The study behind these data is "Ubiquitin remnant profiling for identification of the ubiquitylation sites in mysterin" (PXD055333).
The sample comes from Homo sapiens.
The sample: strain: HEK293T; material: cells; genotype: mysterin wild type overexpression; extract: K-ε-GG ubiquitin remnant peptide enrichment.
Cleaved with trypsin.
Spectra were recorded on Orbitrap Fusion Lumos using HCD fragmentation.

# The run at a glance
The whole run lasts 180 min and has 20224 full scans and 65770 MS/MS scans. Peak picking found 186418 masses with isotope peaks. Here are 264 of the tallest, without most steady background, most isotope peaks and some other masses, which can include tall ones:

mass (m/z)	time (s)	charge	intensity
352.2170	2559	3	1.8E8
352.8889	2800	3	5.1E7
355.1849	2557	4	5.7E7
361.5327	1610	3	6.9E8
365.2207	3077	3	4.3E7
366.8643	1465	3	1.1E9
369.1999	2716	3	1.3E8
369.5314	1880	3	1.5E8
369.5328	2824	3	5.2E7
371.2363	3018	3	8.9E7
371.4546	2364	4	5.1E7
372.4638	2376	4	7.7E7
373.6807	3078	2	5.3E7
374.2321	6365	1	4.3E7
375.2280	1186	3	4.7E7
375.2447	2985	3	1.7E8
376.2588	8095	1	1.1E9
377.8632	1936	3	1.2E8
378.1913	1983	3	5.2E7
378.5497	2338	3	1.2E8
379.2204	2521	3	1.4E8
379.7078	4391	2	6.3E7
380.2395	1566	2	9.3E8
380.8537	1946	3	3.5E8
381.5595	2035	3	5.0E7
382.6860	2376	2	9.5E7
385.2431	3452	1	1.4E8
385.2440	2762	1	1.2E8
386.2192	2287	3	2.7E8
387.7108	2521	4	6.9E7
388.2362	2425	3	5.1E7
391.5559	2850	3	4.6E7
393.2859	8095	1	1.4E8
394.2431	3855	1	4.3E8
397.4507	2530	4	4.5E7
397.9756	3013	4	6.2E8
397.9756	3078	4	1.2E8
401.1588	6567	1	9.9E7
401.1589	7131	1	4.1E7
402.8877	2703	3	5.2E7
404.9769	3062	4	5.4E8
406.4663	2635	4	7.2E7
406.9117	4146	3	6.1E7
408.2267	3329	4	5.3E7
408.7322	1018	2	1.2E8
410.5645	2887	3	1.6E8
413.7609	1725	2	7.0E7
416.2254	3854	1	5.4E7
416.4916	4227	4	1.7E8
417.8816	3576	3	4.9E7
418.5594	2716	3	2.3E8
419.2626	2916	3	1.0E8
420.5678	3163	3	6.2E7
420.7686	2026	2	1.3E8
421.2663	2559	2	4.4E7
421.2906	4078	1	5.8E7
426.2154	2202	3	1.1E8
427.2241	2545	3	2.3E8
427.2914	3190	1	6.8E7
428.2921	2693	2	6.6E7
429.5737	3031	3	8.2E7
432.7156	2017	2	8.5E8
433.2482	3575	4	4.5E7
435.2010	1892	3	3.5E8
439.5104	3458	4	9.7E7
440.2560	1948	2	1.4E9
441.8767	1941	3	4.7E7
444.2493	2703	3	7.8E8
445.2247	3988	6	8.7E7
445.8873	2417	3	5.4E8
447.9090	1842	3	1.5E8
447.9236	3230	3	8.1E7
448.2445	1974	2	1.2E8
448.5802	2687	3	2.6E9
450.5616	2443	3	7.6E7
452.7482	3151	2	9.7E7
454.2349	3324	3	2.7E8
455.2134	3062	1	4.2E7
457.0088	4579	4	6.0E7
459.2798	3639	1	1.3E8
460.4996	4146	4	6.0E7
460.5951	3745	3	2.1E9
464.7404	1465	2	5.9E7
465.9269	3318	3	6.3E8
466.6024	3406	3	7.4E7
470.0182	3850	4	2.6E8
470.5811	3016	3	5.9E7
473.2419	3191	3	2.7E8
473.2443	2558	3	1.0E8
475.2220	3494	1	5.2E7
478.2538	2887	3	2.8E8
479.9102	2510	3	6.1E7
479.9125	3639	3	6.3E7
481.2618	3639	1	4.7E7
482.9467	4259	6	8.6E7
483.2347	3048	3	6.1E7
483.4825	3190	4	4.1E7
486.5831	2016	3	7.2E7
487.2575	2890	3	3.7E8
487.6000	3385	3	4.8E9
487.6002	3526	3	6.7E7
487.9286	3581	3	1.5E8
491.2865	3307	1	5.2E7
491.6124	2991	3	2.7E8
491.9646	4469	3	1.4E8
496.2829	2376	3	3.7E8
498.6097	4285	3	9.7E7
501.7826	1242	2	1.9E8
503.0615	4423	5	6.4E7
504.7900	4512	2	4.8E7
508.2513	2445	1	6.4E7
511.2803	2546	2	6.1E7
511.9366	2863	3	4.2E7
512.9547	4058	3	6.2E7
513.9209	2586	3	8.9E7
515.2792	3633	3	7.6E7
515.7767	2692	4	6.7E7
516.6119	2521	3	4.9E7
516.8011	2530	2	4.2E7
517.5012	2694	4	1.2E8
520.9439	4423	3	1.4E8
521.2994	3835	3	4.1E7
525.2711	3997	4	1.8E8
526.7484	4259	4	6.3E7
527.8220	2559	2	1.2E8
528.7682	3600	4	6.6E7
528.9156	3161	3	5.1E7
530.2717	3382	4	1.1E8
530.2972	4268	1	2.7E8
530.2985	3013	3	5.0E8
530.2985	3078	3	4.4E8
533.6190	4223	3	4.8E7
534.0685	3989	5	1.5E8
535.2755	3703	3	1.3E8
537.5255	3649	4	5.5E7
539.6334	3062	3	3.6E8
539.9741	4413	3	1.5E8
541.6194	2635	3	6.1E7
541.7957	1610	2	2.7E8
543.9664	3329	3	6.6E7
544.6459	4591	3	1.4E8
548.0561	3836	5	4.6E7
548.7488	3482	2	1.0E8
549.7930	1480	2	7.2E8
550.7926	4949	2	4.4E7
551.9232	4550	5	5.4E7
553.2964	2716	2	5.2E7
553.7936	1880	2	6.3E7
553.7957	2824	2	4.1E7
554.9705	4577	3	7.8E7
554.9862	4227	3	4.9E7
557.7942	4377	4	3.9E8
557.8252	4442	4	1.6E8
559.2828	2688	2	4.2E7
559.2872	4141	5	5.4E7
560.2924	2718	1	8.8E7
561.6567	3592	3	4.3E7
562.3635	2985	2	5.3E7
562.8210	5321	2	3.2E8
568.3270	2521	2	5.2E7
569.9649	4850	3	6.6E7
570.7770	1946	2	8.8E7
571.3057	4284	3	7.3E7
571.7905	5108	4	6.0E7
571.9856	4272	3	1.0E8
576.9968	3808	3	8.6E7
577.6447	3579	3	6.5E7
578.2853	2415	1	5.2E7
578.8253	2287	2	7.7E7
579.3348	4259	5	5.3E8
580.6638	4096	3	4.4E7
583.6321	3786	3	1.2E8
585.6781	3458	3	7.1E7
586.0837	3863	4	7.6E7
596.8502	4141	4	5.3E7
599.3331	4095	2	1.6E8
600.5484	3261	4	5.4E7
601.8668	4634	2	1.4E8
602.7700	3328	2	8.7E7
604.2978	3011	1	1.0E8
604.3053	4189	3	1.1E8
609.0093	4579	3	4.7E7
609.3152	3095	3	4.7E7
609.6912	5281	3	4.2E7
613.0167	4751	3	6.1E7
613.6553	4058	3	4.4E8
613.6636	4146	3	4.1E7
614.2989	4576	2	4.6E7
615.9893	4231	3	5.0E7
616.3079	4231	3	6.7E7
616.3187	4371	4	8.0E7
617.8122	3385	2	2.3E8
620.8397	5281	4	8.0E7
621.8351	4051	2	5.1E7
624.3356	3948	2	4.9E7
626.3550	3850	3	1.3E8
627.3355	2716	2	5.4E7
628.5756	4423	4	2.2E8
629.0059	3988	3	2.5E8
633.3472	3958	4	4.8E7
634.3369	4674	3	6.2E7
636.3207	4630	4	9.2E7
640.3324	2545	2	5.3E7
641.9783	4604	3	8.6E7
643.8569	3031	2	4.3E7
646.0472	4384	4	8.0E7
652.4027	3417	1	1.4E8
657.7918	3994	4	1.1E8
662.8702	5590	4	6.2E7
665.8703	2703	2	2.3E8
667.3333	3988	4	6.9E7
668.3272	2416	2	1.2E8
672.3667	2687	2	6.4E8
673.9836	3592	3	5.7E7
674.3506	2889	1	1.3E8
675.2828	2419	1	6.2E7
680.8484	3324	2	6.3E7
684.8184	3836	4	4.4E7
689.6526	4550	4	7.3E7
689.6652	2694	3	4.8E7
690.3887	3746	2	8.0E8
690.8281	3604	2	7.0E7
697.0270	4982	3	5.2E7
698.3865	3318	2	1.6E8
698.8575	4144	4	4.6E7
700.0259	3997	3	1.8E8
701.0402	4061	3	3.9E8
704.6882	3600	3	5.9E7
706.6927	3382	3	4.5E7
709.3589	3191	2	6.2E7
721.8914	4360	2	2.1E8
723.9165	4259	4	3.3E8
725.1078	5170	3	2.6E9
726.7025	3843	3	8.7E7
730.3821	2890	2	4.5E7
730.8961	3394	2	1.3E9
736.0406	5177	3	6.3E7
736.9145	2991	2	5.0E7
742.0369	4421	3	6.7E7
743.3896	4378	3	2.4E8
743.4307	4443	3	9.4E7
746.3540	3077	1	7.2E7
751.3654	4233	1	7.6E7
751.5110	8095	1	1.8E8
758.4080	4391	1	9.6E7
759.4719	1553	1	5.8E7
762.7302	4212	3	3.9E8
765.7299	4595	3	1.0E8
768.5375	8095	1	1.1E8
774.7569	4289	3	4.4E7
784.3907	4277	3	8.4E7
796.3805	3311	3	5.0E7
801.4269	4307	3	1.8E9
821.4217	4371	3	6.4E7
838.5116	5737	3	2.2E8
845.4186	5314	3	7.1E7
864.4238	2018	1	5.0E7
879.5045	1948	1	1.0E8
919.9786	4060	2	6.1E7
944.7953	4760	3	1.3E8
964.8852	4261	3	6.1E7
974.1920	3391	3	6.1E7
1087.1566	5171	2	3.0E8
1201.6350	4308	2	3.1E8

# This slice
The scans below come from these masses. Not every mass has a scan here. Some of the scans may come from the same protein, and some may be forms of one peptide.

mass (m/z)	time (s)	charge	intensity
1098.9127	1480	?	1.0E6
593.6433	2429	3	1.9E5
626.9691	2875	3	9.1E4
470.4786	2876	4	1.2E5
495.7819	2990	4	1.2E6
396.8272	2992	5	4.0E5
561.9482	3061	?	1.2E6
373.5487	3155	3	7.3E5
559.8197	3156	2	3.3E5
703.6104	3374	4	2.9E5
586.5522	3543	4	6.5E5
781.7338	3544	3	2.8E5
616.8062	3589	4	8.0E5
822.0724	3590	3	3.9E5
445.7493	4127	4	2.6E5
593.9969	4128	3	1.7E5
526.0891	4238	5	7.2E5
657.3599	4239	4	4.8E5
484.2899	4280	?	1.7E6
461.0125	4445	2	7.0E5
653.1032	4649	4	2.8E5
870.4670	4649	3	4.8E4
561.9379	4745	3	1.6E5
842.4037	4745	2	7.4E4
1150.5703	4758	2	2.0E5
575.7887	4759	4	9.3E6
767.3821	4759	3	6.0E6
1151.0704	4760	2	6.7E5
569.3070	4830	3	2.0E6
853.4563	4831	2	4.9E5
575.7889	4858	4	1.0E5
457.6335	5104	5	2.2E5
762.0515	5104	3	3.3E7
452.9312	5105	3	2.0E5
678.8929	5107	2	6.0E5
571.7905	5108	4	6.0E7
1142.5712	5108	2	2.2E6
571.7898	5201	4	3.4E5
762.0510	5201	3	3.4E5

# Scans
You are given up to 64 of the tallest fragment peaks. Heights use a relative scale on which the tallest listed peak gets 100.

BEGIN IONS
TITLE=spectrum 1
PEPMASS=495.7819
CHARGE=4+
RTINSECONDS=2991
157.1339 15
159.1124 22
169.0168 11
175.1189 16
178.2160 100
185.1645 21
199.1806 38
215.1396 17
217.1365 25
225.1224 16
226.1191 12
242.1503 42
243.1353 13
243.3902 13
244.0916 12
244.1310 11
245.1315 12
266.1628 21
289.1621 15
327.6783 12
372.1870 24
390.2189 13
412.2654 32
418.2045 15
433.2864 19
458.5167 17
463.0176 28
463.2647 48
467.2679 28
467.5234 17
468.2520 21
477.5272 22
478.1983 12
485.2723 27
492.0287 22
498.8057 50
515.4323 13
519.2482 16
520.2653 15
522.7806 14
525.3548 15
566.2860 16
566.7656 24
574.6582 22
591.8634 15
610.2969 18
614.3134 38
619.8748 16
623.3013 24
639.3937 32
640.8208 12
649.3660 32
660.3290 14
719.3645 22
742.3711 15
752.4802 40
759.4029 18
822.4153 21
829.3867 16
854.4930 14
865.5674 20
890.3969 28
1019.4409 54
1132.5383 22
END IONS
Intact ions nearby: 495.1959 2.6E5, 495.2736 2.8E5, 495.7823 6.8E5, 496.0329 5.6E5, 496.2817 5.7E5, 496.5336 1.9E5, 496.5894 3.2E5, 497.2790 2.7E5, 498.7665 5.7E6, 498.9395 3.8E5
Possible sequences:
- KNELEQK[+114.0429]MLLNLHKK (prob. 99%)
Peak annotations:
226.1191: b2-NH3
243.1353: b4^2
372.1870: b3
412.2654: y3
433.2864: y7^2
467.2679: b4-H2O
468.2520: b4-NH3
485.2723: b4
498.8057: y8^2
525.3548: y4
614.3134: b5
619.8748: y9^2
639.3937: y5
742.3711: b6
752.4802: y6
865.5674: y7

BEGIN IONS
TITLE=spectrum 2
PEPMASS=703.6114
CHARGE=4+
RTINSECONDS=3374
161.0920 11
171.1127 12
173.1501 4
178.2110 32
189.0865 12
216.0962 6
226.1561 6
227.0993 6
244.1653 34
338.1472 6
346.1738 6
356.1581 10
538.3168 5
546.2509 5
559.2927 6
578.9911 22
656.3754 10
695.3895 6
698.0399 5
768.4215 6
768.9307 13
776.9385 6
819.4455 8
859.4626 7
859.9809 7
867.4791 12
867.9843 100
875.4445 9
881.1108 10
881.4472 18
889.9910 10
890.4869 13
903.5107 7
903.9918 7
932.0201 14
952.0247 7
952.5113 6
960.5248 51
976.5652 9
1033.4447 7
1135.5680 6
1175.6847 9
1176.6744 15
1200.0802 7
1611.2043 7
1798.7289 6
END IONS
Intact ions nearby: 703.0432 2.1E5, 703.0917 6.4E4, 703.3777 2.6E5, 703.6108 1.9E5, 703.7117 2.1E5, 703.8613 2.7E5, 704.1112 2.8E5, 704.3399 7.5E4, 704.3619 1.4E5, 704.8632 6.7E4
Possible sequences:
- AVEEEDKMTPEQLAIKNVGK[+114.0429]QDPK (prob. 30%)
- AVEEEDKMTPEQLAIK[+114.0429]NVGKQDPK (prob. 30%)
- another sequence or form (prob. 40%)
The site of the modification is ambiguous.
Peak annotations (top candidate):
171.1127: b2
226.1561: y2-H2O
244.1653: y2
656.3754: y11^2
768.4215: y13-NH3^2
776.9385: y13^2
867.4791: y7-H2O
881.1108: y22^3
881.4472: y22^3 M+1
889.9910: y15^2
890.4869: y15^2 M+1
1033.4447: b9

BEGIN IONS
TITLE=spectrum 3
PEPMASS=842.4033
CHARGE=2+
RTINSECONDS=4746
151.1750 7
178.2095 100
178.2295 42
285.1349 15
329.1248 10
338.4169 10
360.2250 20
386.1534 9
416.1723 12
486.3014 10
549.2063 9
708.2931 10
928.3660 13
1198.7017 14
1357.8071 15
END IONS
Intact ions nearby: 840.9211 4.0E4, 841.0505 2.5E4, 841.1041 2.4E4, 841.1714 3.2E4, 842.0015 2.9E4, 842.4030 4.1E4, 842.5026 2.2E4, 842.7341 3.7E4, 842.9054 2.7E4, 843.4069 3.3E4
Possible sequences:
- FHMYEGYPLWK[+114.0429]V (prob. 90%)
Peak annotations:
285.1349: b2
360.2250: y2
416.1723: b3
928.3660: b7

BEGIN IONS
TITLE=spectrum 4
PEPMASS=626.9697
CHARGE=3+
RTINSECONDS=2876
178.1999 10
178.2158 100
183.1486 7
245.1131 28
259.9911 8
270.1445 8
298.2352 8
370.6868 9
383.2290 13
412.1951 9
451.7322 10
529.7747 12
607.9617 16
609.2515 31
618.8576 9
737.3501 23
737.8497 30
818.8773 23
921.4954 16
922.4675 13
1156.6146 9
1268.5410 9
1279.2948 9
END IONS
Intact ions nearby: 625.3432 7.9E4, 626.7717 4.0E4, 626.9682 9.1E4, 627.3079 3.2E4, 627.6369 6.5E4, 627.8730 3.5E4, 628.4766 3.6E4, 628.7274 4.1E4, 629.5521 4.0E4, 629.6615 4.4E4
Possible sequences:
- K[+114.0429]YGTC[+57.0215]PHGGYGLGLER (prob. 90%)
Peak annotations:
529.7747: y10^2
609.2515: b10-H2O^2
737.3501: y14^2
737.8497: y14^2 M+1
818.8773: y15^2
921.4954: y9

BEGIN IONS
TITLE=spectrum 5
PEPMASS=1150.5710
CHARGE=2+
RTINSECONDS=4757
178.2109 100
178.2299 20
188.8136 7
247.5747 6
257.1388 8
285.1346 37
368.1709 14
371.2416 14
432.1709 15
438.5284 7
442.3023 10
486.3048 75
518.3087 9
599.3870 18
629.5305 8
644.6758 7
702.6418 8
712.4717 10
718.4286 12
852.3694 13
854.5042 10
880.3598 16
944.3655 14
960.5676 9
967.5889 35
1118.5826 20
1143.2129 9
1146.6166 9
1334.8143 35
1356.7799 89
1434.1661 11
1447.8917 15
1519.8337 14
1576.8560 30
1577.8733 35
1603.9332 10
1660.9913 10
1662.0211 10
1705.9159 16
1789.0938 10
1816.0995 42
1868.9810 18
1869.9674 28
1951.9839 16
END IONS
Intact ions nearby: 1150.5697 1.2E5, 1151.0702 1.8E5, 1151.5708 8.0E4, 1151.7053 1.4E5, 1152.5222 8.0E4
Possible sequences:
- FHM[+15.9949]YEGYPLWK[+114.0429]VTFPVR (prob. 99%)
Peak annotations:
257.1388: a2
285.1346: b2
368.1709: b3-CH4SO
371.2416: y3
432.1709: b3
518.3087: y4
718.4286: y6
880.3598: b7-CH4SO
944.3655: b7
960.5676: y7
1356.7799: y10
1519.8337: y11
1576.8560: y12
1705.9159: y13
1868.9810: y14

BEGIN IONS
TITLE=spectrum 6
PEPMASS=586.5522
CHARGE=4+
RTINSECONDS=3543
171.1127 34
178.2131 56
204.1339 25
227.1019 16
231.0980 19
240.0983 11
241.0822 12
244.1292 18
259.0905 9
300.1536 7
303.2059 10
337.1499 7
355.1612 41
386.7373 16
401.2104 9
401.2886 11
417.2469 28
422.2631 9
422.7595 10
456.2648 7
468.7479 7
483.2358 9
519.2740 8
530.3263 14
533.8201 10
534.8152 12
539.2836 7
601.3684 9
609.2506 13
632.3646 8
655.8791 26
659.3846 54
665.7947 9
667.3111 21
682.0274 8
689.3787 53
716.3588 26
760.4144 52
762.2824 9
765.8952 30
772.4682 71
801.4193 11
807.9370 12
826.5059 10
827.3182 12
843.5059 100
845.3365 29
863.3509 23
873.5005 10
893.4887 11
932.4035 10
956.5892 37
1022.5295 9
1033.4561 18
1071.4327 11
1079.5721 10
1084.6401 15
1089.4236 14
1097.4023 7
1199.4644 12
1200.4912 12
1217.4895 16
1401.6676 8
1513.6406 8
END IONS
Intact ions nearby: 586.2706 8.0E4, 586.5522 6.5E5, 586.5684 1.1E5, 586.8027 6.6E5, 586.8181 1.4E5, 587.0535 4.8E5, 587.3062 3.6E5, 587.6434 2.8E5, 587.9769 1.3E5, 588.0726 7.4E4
Possible sequences:
- AVEEEDKMTPEQLAIK[+114.0429]NVGK (prob. 99%)
Peak annotations:
171.1127: b2
204.1339: y2
300.1536: b3
303.2059: y3
337.1499: PEQ-H2O internal
355.1612: PEQ internal
386.7373: y6^2
417.2469: y4
422.2631: y7^2
539.2836: PEQLA internal
655.8791: y11^2
659.3846: y5
682.0274: y17^3
772.4682: y6
843.5059: y7
893.4887: y15^2
932.4035: b8
956.5892: y8
1022.5295: y17^2
1033.4561: b9
1084.6401: y9

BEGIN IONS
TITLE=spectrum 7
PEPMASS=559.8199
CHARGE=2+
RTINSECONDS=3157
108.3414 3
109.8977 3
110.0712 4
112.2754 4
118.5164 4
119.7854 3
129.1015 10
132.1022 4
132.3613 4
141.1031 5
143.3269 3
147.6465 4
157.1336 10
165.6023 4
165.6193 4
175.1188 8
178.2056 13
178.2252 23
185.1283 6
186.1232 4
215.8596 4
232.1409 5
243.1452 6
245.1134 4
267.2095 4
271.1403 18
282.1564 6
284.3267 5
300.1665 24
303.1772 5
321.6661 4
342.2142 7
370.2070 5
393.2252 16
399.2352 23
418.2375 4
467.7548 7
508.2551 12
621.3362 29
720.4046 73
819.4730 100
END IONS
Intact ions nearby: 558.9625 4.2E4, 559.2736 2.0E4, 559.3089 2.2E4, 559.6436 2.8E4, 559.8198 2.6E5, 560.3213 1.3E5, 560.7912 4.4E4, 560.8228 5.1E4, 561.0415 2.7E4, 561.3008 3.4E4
Possible sequences:
- GK[+114.0429]VVIDAFR (prob. 99%)
Peak annotations:
175.1188: y1
282.1564: b2-H2O
300.1665: b2
342.2142: K[+114.0429]V internal
393.2252: y3
399.2352: b3
508.2551: y4
621.3362: y5
720.4046: y6
819.4730: y7

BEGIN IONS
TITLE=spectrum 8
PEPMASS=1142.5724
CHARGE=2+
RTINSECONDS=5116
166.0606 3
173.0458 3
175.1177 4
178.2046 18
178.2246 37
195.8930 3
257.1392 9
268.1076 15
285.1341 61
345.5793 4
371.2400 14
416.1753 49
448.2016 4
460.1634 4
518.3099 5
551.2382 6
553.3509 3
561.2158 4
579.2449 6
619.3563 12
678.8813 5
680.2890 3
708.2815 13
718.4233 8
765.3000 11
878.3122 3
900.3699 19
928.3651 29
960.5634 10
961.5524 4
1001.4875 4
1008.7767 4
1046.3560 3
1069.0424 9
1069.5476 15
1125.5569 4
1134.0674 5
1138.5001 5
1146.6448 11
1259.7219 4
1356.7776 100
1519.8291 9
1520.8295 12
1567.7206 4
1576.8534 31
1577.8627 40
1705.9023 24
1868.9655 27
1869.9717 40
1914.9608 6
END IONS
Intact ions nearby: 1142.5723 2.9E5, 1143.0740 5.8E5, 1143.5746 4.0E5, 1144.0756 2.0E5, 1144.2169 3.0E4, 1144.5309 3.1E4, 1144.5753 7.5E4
Against scan 5, the neutral mass is about 16.00 Da lighter. The peaks in common include scan 5's y4, y6, y7, y10, y11, y12, y13 and y14. Moved by the same mass: that scan's b3 to 416.1753, b7 to 928.3651.
Possible sequences:
- FHMYEGYPLWK[+114.0429]VTFPVR (prob. 99%)
Peak annotations:
175.1177: y1
257.1392: a2
285.1341: b2
371.2400: y3
416.1753: b3
518.3099: y4
561.2158: HMYE internal
579.2449: b4
619.3563: y5
680.2890: a5
708.2815: b5
718.4233: y6
765.3000: b6
900.3699: a7
928.3651: b7
960.5634: y7
1069.0424: y16^2
1069.5476: y16^2 M+1
1134.0674: parent-NH3^2
1138.5001: b9
1146.6448: y8
1259.7219: y9
1356.7776: y10
1519.8291: y11
1520.8295: y11 M+1
1576.8534: y12
1577.8627: y12 M+1
1705.9023: y13
1868.9655: y14
1869.9717: y14 M+1

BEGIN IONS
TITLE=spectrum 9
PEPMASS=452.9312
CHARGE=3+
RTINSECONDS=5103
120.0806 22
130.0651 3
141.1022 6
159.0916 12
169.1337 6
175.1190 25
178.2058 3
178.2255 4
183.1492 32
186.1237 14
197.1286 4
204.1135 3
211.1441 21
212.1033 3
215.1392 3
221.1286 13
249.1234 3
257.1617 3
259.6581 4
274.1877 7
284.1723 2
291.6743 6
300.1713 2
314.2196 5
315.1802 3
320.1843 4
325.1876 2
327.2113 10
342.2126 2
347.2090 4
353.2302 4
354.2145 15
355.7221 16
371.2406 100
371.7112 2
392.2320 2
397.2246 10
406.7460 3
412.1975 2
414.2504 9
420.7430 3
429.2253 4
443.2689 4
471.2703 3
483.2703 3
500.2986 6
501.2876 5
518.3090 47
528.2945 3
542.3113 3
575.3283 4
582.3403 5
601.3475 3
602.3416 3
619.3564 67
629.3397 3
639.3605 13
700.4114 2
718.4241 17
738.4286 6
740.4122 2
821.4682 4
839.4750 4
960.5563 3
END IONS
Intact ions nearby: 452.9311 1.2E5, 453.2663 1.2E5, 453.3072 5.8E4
Compared with scan 8, this peptide measures about 927.36 Da lighter. Recurring here: scan 8's y1, y3, y4, y5, y6 and y7. Shifted by that mass: scan 8's b9 to 211.1441 (b2 here).
Possible sequences:
- PLWK[+114.0429]VTFPVR (prob. 99%)
Peak annotations:
120.0806: imm F
159.0916: imm W
169.1337: PV-CO internal
175.1190: y1
183.1492: a2
186.1237: y3^2
197.1286: PV internal
211.1441: b2
221.1286: TF-CO internal
249.1234: TF internal
257.1617: y2-NH3
259.6581: y4^2
274.1877: y2
300.1713: LW internal
314.2196: K[+114.0429]V-CO internal
320.1843: b4^2
342.2126: K[+114.0429]V internal
353.2302: y3-H2O
354.2145: y3-NH3
371.2406: y3
397.2246: b3
429.2253: WK[+114.0429] internal
500.2986: y4-H2O
501.2876: y4-NH3
518.3090: y4
528.2945: WK[+114.0429]V internal
542.3113: LWK[+114.0429] internal
601.3475: y5-H2O
619.3564: y5
629.3397: WK[+114.0429]VT internal
639.3605: b4
700.4114: y6-H2O
718.4241: y6
738.4286: b5
821.4682: b6-H2O
839.4750: b6
960.5563: y7

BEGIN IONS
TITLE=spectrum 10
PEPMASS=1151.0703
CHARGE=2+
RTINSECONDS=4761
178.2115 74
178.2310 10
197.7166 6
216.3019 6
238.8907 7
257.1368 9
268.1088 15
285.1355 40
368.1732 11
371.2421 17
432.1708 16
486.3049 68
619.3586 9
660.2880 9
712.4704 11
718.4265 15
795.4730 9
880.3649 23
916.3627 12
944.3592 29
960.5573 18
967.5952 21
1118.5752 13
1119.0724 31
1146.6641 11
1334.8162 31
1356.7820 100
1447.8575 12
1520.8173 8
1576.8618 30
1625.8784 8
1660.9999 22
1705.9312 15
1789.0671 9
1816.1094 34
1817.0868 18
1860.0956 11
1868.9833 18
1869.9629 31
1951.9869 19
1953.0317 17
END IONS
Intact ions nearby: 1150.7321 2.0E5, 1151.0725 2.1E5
Possible sequences:
- FHM[+15.9949]YEGYPLWK[+114.0429]VTFPVR via the M+1 peak (prob. 99%)
Peak annotations:
257.1368: a2
285.1355: b2
368.1732: b3-CH4SO
371.2421: y3
432.1708: b3
619.3586: y5
718.4265: y6
880.3649: b7-CH4SO
916.3627: a7
944.3592: b7
960.5573: y7
1118.5752: parent-CH4SO^2
1119.0724: parent-CH4SO^2 M+1
1146.6641: y8
1356.7820: y10
1576.8618: y12
1705.9312: y13
1868.9833: y14

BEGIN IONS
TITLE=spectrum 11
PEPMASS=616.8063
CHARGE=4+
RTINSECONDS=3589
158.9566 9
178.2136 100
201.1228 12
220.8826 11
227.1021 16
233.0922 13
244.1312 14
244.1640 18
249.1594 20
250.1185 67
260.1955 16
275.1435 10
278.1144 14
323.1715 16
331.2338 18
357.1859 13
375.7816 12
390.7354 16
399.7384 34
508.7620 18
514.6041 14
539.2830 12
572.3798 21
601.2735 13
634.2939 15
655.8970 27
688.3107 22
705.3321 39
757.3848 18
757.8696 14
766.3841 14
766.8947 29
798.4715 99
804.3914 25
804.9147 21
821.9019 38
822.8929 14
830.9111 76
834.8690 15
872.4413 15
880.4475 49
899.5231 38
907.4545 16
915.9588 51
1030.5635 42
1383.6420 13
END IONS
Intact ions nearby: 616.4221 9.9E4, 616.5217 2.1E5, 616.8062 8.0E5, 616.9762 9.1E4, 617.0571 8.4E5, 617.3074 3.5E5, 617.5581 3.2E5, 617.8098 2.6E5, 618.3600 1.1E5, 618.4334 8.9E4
Possible sequences:
- NYNK[+114.0429]AVEEEDKMTPEQLAIK (prob. 99%)
Peak annotations:
227.1021: PE internal
244.1312: DK internal
250.1185: a2
260.1955: y2
278.1144: b2
331.2338: y3
357.1859: NK[+114.0429] internal
390.7354: y7-H2O^2
399.7384: y7^2
539.2830: PEQLA internal
572.3798: y5
634.2939: b4
688.3107: b5-NH3
705.3321: b5
757.3848: y13-H2O^2
757.8696: y13-NH3^2
766.3841: y13^2
798.4715: y7
804.3914: b6
821.9019: y14-H2O^2
830.9111: y14^2
880.4475: y15^2
899.5231: y8
907.4545: y16-NH3^2
915.9588: y16^2
1030.5635: y9

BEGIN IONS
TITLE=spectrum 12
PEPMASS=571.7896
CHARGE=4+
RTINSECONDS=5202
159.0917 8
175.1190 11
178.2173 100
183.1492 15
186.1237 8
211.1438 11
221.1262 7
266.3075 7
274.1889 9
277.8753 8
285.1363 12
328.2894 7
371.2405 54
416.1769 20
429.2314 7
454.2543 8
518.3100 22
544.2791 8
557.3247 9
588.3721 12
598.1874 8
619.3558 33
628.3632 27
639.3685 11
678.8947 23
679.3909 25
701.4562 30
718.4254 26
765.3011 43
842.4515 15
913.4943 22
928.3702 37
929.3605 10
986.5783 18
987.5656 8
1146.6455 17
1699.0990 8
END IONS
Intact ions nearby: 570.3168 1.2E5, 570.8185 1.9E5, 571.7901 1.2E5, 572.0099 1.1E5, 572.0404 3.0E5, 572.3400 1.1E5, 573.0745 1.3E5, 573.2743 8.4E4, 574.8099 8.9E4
Same neutral mass as scan 8, at another charge. Recurring here: scan 8's b6, b7, y1, y3, y4, y5, y6 and y8.
Possible sequences:
- FHMYEGYPLWK[+114.0429]VTFPVR (prob. 99%)
Peak annotations:
159.0917: imm W
175.1190: y1
183.1492: PL-CO internal
186.1237: y3^2
211.1438: PL internal
274.1889: y2
285.1363: b2
371.2405: y3
416.1769: b3
518.3100: y4
619.3558: y5
678.8947: y10^2
679.3909: y10^2 M+1
718.4254: y6
765.3011: b6
928.3702: b7
1146.6455: y8

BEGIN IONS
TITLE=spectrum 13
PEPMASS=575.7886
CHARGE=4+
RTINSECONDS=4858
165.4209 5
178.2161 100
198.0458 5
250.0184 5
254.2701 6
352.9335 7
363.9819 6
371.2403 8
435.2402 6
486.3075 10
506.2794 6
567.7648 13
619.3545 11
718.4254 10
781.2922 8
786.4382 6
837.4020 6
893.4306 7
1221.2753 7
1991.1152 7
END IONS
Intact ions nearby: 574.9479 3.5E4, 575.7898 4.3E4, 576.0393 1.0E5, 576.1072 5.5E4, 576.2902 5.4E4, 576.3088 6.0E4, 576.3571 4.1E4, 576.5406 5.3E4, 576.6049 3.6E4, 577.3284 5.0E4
Compared with scan 8, this peptide measures about 16.00 Da heavier. The peaks in common include scan 8's y3, y5 and y6. Shifted by that mass: scan 8's b6 to 781.2922.
Possible sequences:
- FHM[+15.9949]YEGYPLWK[+114.0429]VTFPVR (prob. 90%)
Peak annotations:
371.2403: y3
619.3545: y5
718.4254: y6
781.2922: b6

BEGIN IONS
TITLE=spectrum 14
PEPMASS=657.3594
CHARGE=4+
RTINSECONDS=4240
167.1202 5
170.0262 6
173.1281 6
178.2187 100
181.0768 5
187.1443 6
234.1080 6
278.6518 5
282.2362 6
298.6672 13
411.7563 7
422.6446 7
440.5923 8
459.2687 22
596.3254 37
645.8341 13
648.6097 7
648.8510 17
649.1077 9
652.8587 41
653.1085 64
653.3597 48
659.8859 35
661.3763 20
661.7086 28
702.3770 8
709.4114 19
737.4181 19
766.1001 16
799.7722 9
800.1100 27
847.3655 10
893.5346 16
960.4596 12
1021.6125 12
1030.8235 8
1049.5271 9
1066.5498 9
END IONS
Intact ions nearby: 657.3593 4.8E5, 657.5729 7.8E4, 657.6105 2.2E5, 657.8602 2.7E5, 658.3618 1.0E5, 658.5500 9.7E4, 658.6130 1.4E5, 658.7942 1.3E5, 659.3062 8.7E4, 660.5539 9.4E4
Possible sequences:
- QTTSNLGHLNK[+114.0429]PSIQALIHGLNR (prob. 90%)
Peak annotations:
298.6672: y5^2
411.7563: y7^2
459.2687: y4
596.3254: y5
645.8341: b11-H2O^2
652.8587: parent-H2O^4
653.1085: parent-NH3^4
653.3597: parent-NH3^4 M+1
659.8859: y12^2
661.3763: y17^3
661.7086: y17^3 M+1
709.4114: y6
766.1001: y20^3
799.7722: y21^3
893.5346: y8

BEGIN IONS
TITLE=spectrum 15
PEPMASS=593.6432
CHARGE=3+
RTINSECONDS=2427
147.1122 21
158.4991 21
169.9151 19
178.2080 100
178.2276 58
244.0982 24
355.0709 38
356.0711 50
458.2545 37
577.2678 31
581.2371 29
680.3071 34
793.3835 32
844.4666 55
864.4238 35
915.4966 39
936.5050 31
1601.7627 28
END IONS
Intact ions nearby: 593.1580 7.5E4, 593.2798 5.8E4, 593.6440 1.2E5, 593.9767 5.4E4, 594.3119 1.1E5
Possible sequences:
- ANHEEVLAAGK[+114.0429]QAAQK (prob. 90%)
Peak annotations:
147.1122: y1
458.2545: y8^2
581.2371: b5
680.3071: b6
793.3835: b7
844.4666: y7
864.4238: b8
915.4966: y8

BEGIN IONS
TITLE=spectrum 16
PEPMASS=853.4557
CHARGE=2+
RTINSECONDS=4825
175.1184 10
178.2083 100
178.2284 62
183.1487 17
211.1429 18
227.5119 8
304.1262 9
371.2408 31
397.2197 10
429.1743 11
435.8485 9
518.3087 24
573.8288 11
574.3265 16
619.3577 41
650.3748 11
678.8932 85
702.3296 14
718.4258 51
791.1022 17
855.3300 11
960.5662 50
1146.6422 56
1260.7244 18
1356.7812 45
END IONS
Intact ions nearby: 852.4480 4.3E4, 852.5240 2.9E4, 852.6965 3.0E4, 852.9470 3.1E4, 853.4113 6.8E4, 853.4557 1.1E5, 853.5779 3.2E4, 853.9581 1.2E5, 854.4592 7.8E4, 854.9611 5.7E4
Against scan 9, the neutral mass is about 349.13 Da heavier. Recurring here: scan 9's y1, y3, y4, y5, y6 and y7.
Possible sequences:
- EGYPLWK[+114.0429]VTFPVR (prob. 99%)
Peak annotations:
175.1184: y1
183.1487: PL-CO internal
211.1429: PL internal
371.2408: y3
429.1743: b4-H2O
518.3087: y4
573.8288: y8^2
574.3265: y8^2 M+1
619.3577: y5
678.8932: y10^2
718.4258: y6
960.5662: y7
1146.6422: y8
1356.7812: y10

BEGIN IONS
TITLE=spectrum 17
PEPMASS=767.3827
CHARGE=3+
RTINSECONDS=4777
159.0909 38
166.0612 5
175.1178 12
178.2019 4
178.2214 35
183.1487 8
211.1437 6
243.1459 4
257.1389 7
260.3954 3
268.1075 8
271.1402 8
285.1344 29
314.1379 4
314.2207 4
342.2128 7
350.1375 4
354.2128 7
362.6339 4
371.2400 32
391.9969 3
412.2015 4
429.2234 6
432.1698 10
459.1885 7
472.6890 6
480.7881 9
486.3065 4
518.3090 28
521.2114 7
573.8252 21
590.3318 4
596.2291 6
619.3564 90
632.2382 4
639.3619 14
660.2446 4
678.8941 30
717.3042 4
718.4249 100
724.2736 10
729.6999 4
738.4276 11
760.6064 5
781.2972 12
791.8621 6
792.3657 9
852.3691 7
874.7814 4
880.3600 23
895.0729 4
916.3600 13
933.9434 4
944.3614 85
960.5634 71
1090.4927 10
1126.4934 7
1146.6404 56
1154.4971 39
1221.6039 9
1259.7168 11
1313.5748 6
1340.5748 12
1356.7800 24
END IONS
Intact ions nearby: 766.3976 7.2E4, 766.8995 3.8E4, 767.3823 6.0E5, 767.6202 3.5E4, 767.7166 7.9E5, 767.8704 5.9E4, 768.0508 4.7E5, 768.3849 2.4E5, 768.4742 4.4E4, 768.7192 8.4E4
Same neutral mass as scan 13, in a different charge state. The peaks in common include scan 13's b6, y3, y5 and y6.
Possible sequences:
- FHM[+15.9949]YEGYPLWK[+114.0429]VTFPVR (prob. 99%)
Peak annotations:
159.0909: imm W
175.1178: y1
183.1487: PL-CO internal
211.1437: PL internal
257.1389: a2
285.1344: b2
314.2207: K[+114.0429]V-CO internal
342.2128: K[+114.0429]V internal
350.1375: YEG internal
354.2128: y3-NH3
371.2400: y3
429.2234: WK[+114.0429] internal
432.1698: b3
472.6890: b7^2
480.7881: y7^2
518.3090: y4
521.2114: b8^2
573.8252: y8^2
590.3318: K[+114.0429]VTF internal
619.3564: y5
639.3619: PLWK[+114.0429] internal
678.8941: y10^2
717.3042: b6-CH4SO
718.4249: y6
724.2736: b5
738.4276: PLWK[+114.0429]V internal
781.2972: b6
791.8621: b11^2
792.3657: b11^2 M+1
880.3600: b7-CH4SO
916.3600: a7
944.3614: b7
960.5634: y7
1090.4927: b9-CH4SO
1146.6404: y8
1154.4971: b9
1259.7168: y9
1340.5748: b10
1356.7800: y10

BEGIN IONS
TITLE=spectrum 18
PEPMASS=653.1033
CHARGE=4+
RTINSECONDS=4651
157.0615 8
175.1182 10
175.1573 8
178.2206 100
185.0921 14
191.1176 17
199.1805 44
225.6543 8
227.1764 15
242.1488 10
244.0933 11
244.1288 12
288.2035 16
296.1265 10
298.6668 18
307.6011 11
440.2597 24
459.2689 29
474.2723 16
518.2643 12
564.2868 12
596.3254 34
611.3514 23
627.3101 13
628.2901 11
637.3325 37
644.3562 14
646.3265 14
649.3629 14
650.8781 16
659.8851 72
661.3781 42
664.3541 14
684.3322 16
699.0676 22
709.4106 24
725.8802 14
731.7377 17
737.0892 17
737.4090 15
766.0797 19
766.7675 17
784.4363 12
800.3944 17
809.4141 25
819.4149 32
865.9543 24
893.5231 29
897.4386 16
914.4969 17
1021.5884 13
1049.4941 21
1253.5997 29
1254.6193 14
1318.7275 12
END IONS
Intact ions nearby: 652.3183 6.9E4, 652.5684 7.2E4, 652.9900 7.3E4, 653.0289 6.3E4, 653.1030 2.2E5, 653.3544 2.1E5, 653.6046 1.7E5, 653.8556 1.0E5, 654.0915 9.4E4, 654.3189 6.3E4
Compared with scan 14, the neutral mass is about 17.02 Da lighter. Shared peaks include scan 14's y4, y5, y5^2, y6, y8, y12^2 and y17^3.
Possible sequences:
- [-17.0265]-QTTSNLGHLNK[+114.0429]PSIQALIHGLNR (prob. 99%)
Peak annotations:
175.1182: y1
185.0921: a2
199.1805: LI-CO internal
227.1764: LI internal
242.1488: IQ internal
296.1265: b3-H2O
298.6668: y5^2
440.2597: y12^3
459.2689: y4
596.3254: y5
611.3514: y11^2
628.2901: b6
646.3265: b11^2
650.8781: y12-H2O^2
659.8851: y12^2
661.3781: y17^3
699.0676: y18^3
709.4106: y6
737.0892: y19^3
766.0797: y20^3
893.5231: y8
1021.5884: y9
1049.4941: b10

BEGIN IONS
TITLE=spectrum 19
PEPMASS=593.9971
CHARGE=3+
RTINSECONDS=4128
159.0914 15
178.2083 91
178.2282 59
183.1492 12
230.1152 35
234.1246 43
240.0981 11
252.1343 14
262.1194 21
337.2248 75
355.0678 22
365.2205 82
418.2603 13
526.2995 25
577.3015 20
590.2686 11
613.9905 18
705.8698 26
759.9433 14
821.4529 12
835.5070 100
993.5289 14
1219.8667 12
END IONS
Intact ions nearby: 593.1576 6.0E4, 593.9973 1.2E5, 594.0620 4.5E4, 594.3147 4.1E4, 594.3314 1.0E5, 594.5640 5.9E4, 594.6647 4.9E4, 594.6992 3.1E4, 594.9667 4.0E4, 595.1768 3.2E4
Possible sequences:
- NFAEQLK[+114.0429]PLVHLEK (prob. 90%)
Peak annotations:
234.1246: a2
262.1194: b2
418.2603: y7^2
526.2995: y4
590.2686: b5
759.9433: y12^2
835.5070: y7

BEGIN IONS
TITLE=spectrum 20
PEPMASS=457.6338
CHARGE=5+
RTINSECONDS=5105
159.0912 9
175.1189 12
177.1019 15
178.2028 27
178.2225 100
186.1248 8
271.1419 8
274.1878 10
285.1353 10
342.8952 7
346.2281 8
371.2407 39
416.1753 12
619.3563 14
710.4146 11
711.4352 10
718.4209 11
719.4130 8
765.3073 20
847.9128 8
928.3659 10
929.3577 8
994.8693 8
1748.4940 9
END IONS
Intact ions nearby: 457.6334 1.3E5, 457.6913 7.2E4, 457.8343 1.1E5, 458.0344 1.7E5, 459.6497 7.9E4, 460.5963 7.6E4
The same neutral mass as scan 8, in a different charge state and at about the same time. Shared peaks include that scan's b2, b3, b6, b7, y1, y3, y5 and y6.
Possible sequences:
- FHMYEGYPLWK[+114.0429]VTFPVR (prob. 99%)
Peak annotations:
159.0912: imm W
175.1189: y1
186.1248: y3^2
274.1878: y2
285.1353: b2
371.2407: y3
416.1753: b3
619.3563: y5
718.4209: y6
765.3073: b6
928.3659: b7

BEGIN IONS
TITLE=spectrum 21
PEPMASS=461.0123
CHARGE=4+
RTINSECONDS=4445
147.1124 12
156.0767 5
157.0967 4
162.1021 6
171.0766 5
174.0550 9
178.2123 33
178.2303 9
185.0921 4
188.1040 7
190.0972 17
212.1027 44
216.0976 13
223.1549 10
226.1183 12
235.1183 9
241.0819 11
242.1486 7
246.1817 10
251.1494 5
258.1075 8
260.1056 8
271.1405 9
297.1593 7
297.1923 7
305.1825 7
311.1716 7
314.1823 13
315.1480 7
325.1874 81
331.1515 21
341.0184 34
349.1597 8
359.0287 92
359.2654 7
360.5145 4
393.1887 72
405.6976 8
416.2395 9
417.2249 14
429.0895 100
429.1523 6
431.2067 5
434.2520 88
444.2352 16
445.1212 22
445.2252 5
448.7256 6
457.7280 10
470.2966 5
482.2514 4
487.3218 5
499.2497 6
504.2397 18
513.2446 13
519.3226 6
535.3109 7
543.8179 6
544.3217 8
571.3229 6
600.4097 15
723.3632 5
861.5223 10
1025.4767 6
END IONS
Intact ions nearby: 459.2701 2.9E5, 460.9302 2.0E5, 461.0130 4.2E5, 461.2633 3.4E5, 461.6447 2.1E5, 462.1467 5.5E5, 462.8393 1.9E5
Possible sequences: unidentified

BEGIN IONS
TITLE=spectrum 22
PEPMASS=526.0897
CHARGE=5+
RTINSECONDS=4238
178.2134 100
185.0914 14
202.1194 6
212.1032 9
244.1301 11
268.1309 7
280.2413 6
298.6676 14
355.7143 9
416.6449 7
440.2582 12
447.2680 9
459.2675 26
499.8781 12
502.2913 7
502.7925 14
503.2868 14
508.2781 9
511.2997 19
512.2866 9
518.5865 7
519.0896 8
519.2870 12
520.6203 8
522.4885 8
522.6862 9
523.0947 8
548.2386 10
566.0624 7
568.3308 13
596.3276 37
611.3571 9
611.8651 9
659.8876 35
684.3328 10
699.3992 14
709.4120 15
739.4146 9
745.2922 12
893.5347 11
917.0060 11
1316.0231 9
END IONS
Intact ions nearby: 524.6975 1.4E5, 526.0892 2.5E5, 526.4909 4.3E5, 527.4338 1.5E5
The same neutral mass as scan 14, in a different charge state and at about the same time. The peaks in common include scan 14's y4, y5, y5^2, y6, y8 and y12^2.
Possible sequences:
- QTTSNLGHLNK[+114.0429]PSIQALIHGLNR (prob. 90%)
Peak annotations:
185.0914: PS internal
202.1194: a2
212.1032: b2-H2O
298.6676: y5^2
440.2582: y12^3
447.2680: y8^2
459.2675: y4
511.2997: y9^2
522.4885: parent-H2O^5
522.6862: parent-NH3^5
596.3276: y5
611.3571: y11^2
659.8876: y12^2
684.3328: b7-H2O
709.4120: y6
893.5347: y8

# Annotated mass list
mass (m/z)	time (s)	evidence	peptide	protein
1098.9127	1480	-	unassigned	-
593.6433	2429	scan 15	ANHEEVLAAGK[+114.0429]QAAQK	PNP
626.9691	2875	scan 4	K[+114.0429]YGTC[+57.0215]PHGGYGLGLER	NARS1
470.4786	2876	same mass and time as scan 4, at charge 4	K[+114.0429]YGTC[+57.0215]PHGGYGLGLER	NARS1
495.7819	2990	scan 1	KNELEQK[+114.0429]MLLNLHKK	PSMD14
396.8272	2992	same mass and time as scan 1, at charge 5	KNELEQK[+114.0429]MLLNLHKK	PSMD14
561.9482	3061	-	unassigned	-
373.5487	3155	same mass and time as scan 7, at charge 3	GK[+114.0429]VVIDAFR	PSMD14
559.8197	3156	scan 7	GK[+114.0429]VVIDAFR	PSMD14
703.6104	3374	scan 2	AVEEEDKMTPEQLAIKNVGK[+114.0429]QDPK (only a guess)	PSMD14, if the peptide is right
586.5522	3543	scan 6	AVEEEDKMTPEQLAIK[+114.0429]NVGK	PSMD14
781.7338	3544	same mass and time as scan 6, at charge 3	AVEEEDKMTPEQLAIK[+114.0429]NVGK	PSMD14
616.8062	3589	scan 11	NYNK[+114.0429]AVEEEDKMTPEQLAIK	PSMD14
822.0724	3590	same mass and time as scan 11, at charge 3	NYNK[+114.0429]AVEEEDKMTPEQLAIK	PSMD14
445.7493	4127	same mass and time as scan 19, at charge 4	NFAEQLK[+114.0429]PLVHLEK	MED18
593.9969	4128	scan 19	NFAEQLK[+114.0429]PLVHLEK	MED18
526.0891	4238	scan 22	QTTSNLGHLNK[+114.0429]PSIQALIHGLNR	PSMD14
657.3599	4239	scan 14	QTTSNLGHLNK[+114.0429]PSIQALIHGLNR	PSMD14
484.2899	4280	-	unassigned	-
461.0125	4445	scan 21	unassigned	-
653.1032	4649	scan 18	[-17.0265]-QTTSNLGHLNK[+114.0429]PSIQALIHGLNR	PSMD14
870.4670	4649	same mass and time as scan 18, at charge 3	[-17.0265]-QTTSNLGHLNK[+114.0429]PSIQALIHGLNR	PSMD14
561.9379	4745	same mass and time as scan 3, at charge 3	FHMYEGYPLWK[+114.0429]V	PNP
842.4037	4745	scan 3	FHMYEGYPLWK[+114.0429]V	PNP
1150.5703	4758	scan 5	FHM[+15.9949]YEGYPLWK[+114.0429]VTFPVR	PNP
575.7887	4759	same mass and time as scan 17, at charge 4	FHM[+15.9949]YEGYPLWK[+114.0429]VTFPVR	PNP
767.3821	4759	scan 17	FHM[+15.9949]YEGYPLWK[+114.0429]VTFPVR	PNP
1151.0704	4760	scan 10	FHM[+15.9949]YEGYPLWK[+114.0429]VTFPVR via the M+1 peak	PNP
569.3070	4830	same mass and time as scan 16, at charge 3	EGYPLWK[+114.0429]VTFPVR	PNP
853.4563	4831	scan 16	EGYPLWK[+114.0429]VTFPVR	PNP
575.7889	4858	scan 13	FHM[+15.9949]YEGYPLWK[+114.0429]VTFPVR	PNP
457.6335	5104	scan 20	FHMYEGYPLWK[+114.0429]VTFPVR	PNP
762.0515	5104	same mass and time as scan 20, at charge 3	FHMYEGYPLWK[+114.0429]VTFPVR	PNP
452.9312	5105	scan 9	PLWK[+114.0429]VTFPVR	PNP
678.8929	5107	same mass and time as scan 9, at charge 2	PLWK[+114.0429]VTFPVR	PNP
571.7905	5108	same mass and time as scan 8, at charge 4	FHMYEGYPLWK[+114.0429]VTFPVR	PNP
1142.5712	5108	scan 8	FHMYEGYPLWK[+114.0429]VTFPVR	PNP
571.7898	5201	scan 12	FHMYEGYPLWK[+114.0429]VTFPVR	PNP
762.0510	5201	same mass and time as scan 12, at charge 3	FHMYEGYPLWK[+114.0429]VTFPVR	PNP

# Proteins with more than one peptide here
- Scans 1, 6, 7, 11, 14, 18 and 22: 5 peptides of 26S proteasome non-ATPase regulatory subunit 14 (PSMD14, O00487). These scans cover residues 153-161, 176-198, 209-223 and 254-277 of its 310 residues. Scan 2 may belong here too.
- Scans 3, 5, 8, 9, 10, 12, 13, 15, 16, 17 and 20: 5 peptides of Purine nucleoside phosphorylase (PNP, P00491). These scans cover residues 85-101 and 255-270 of its 289 residues.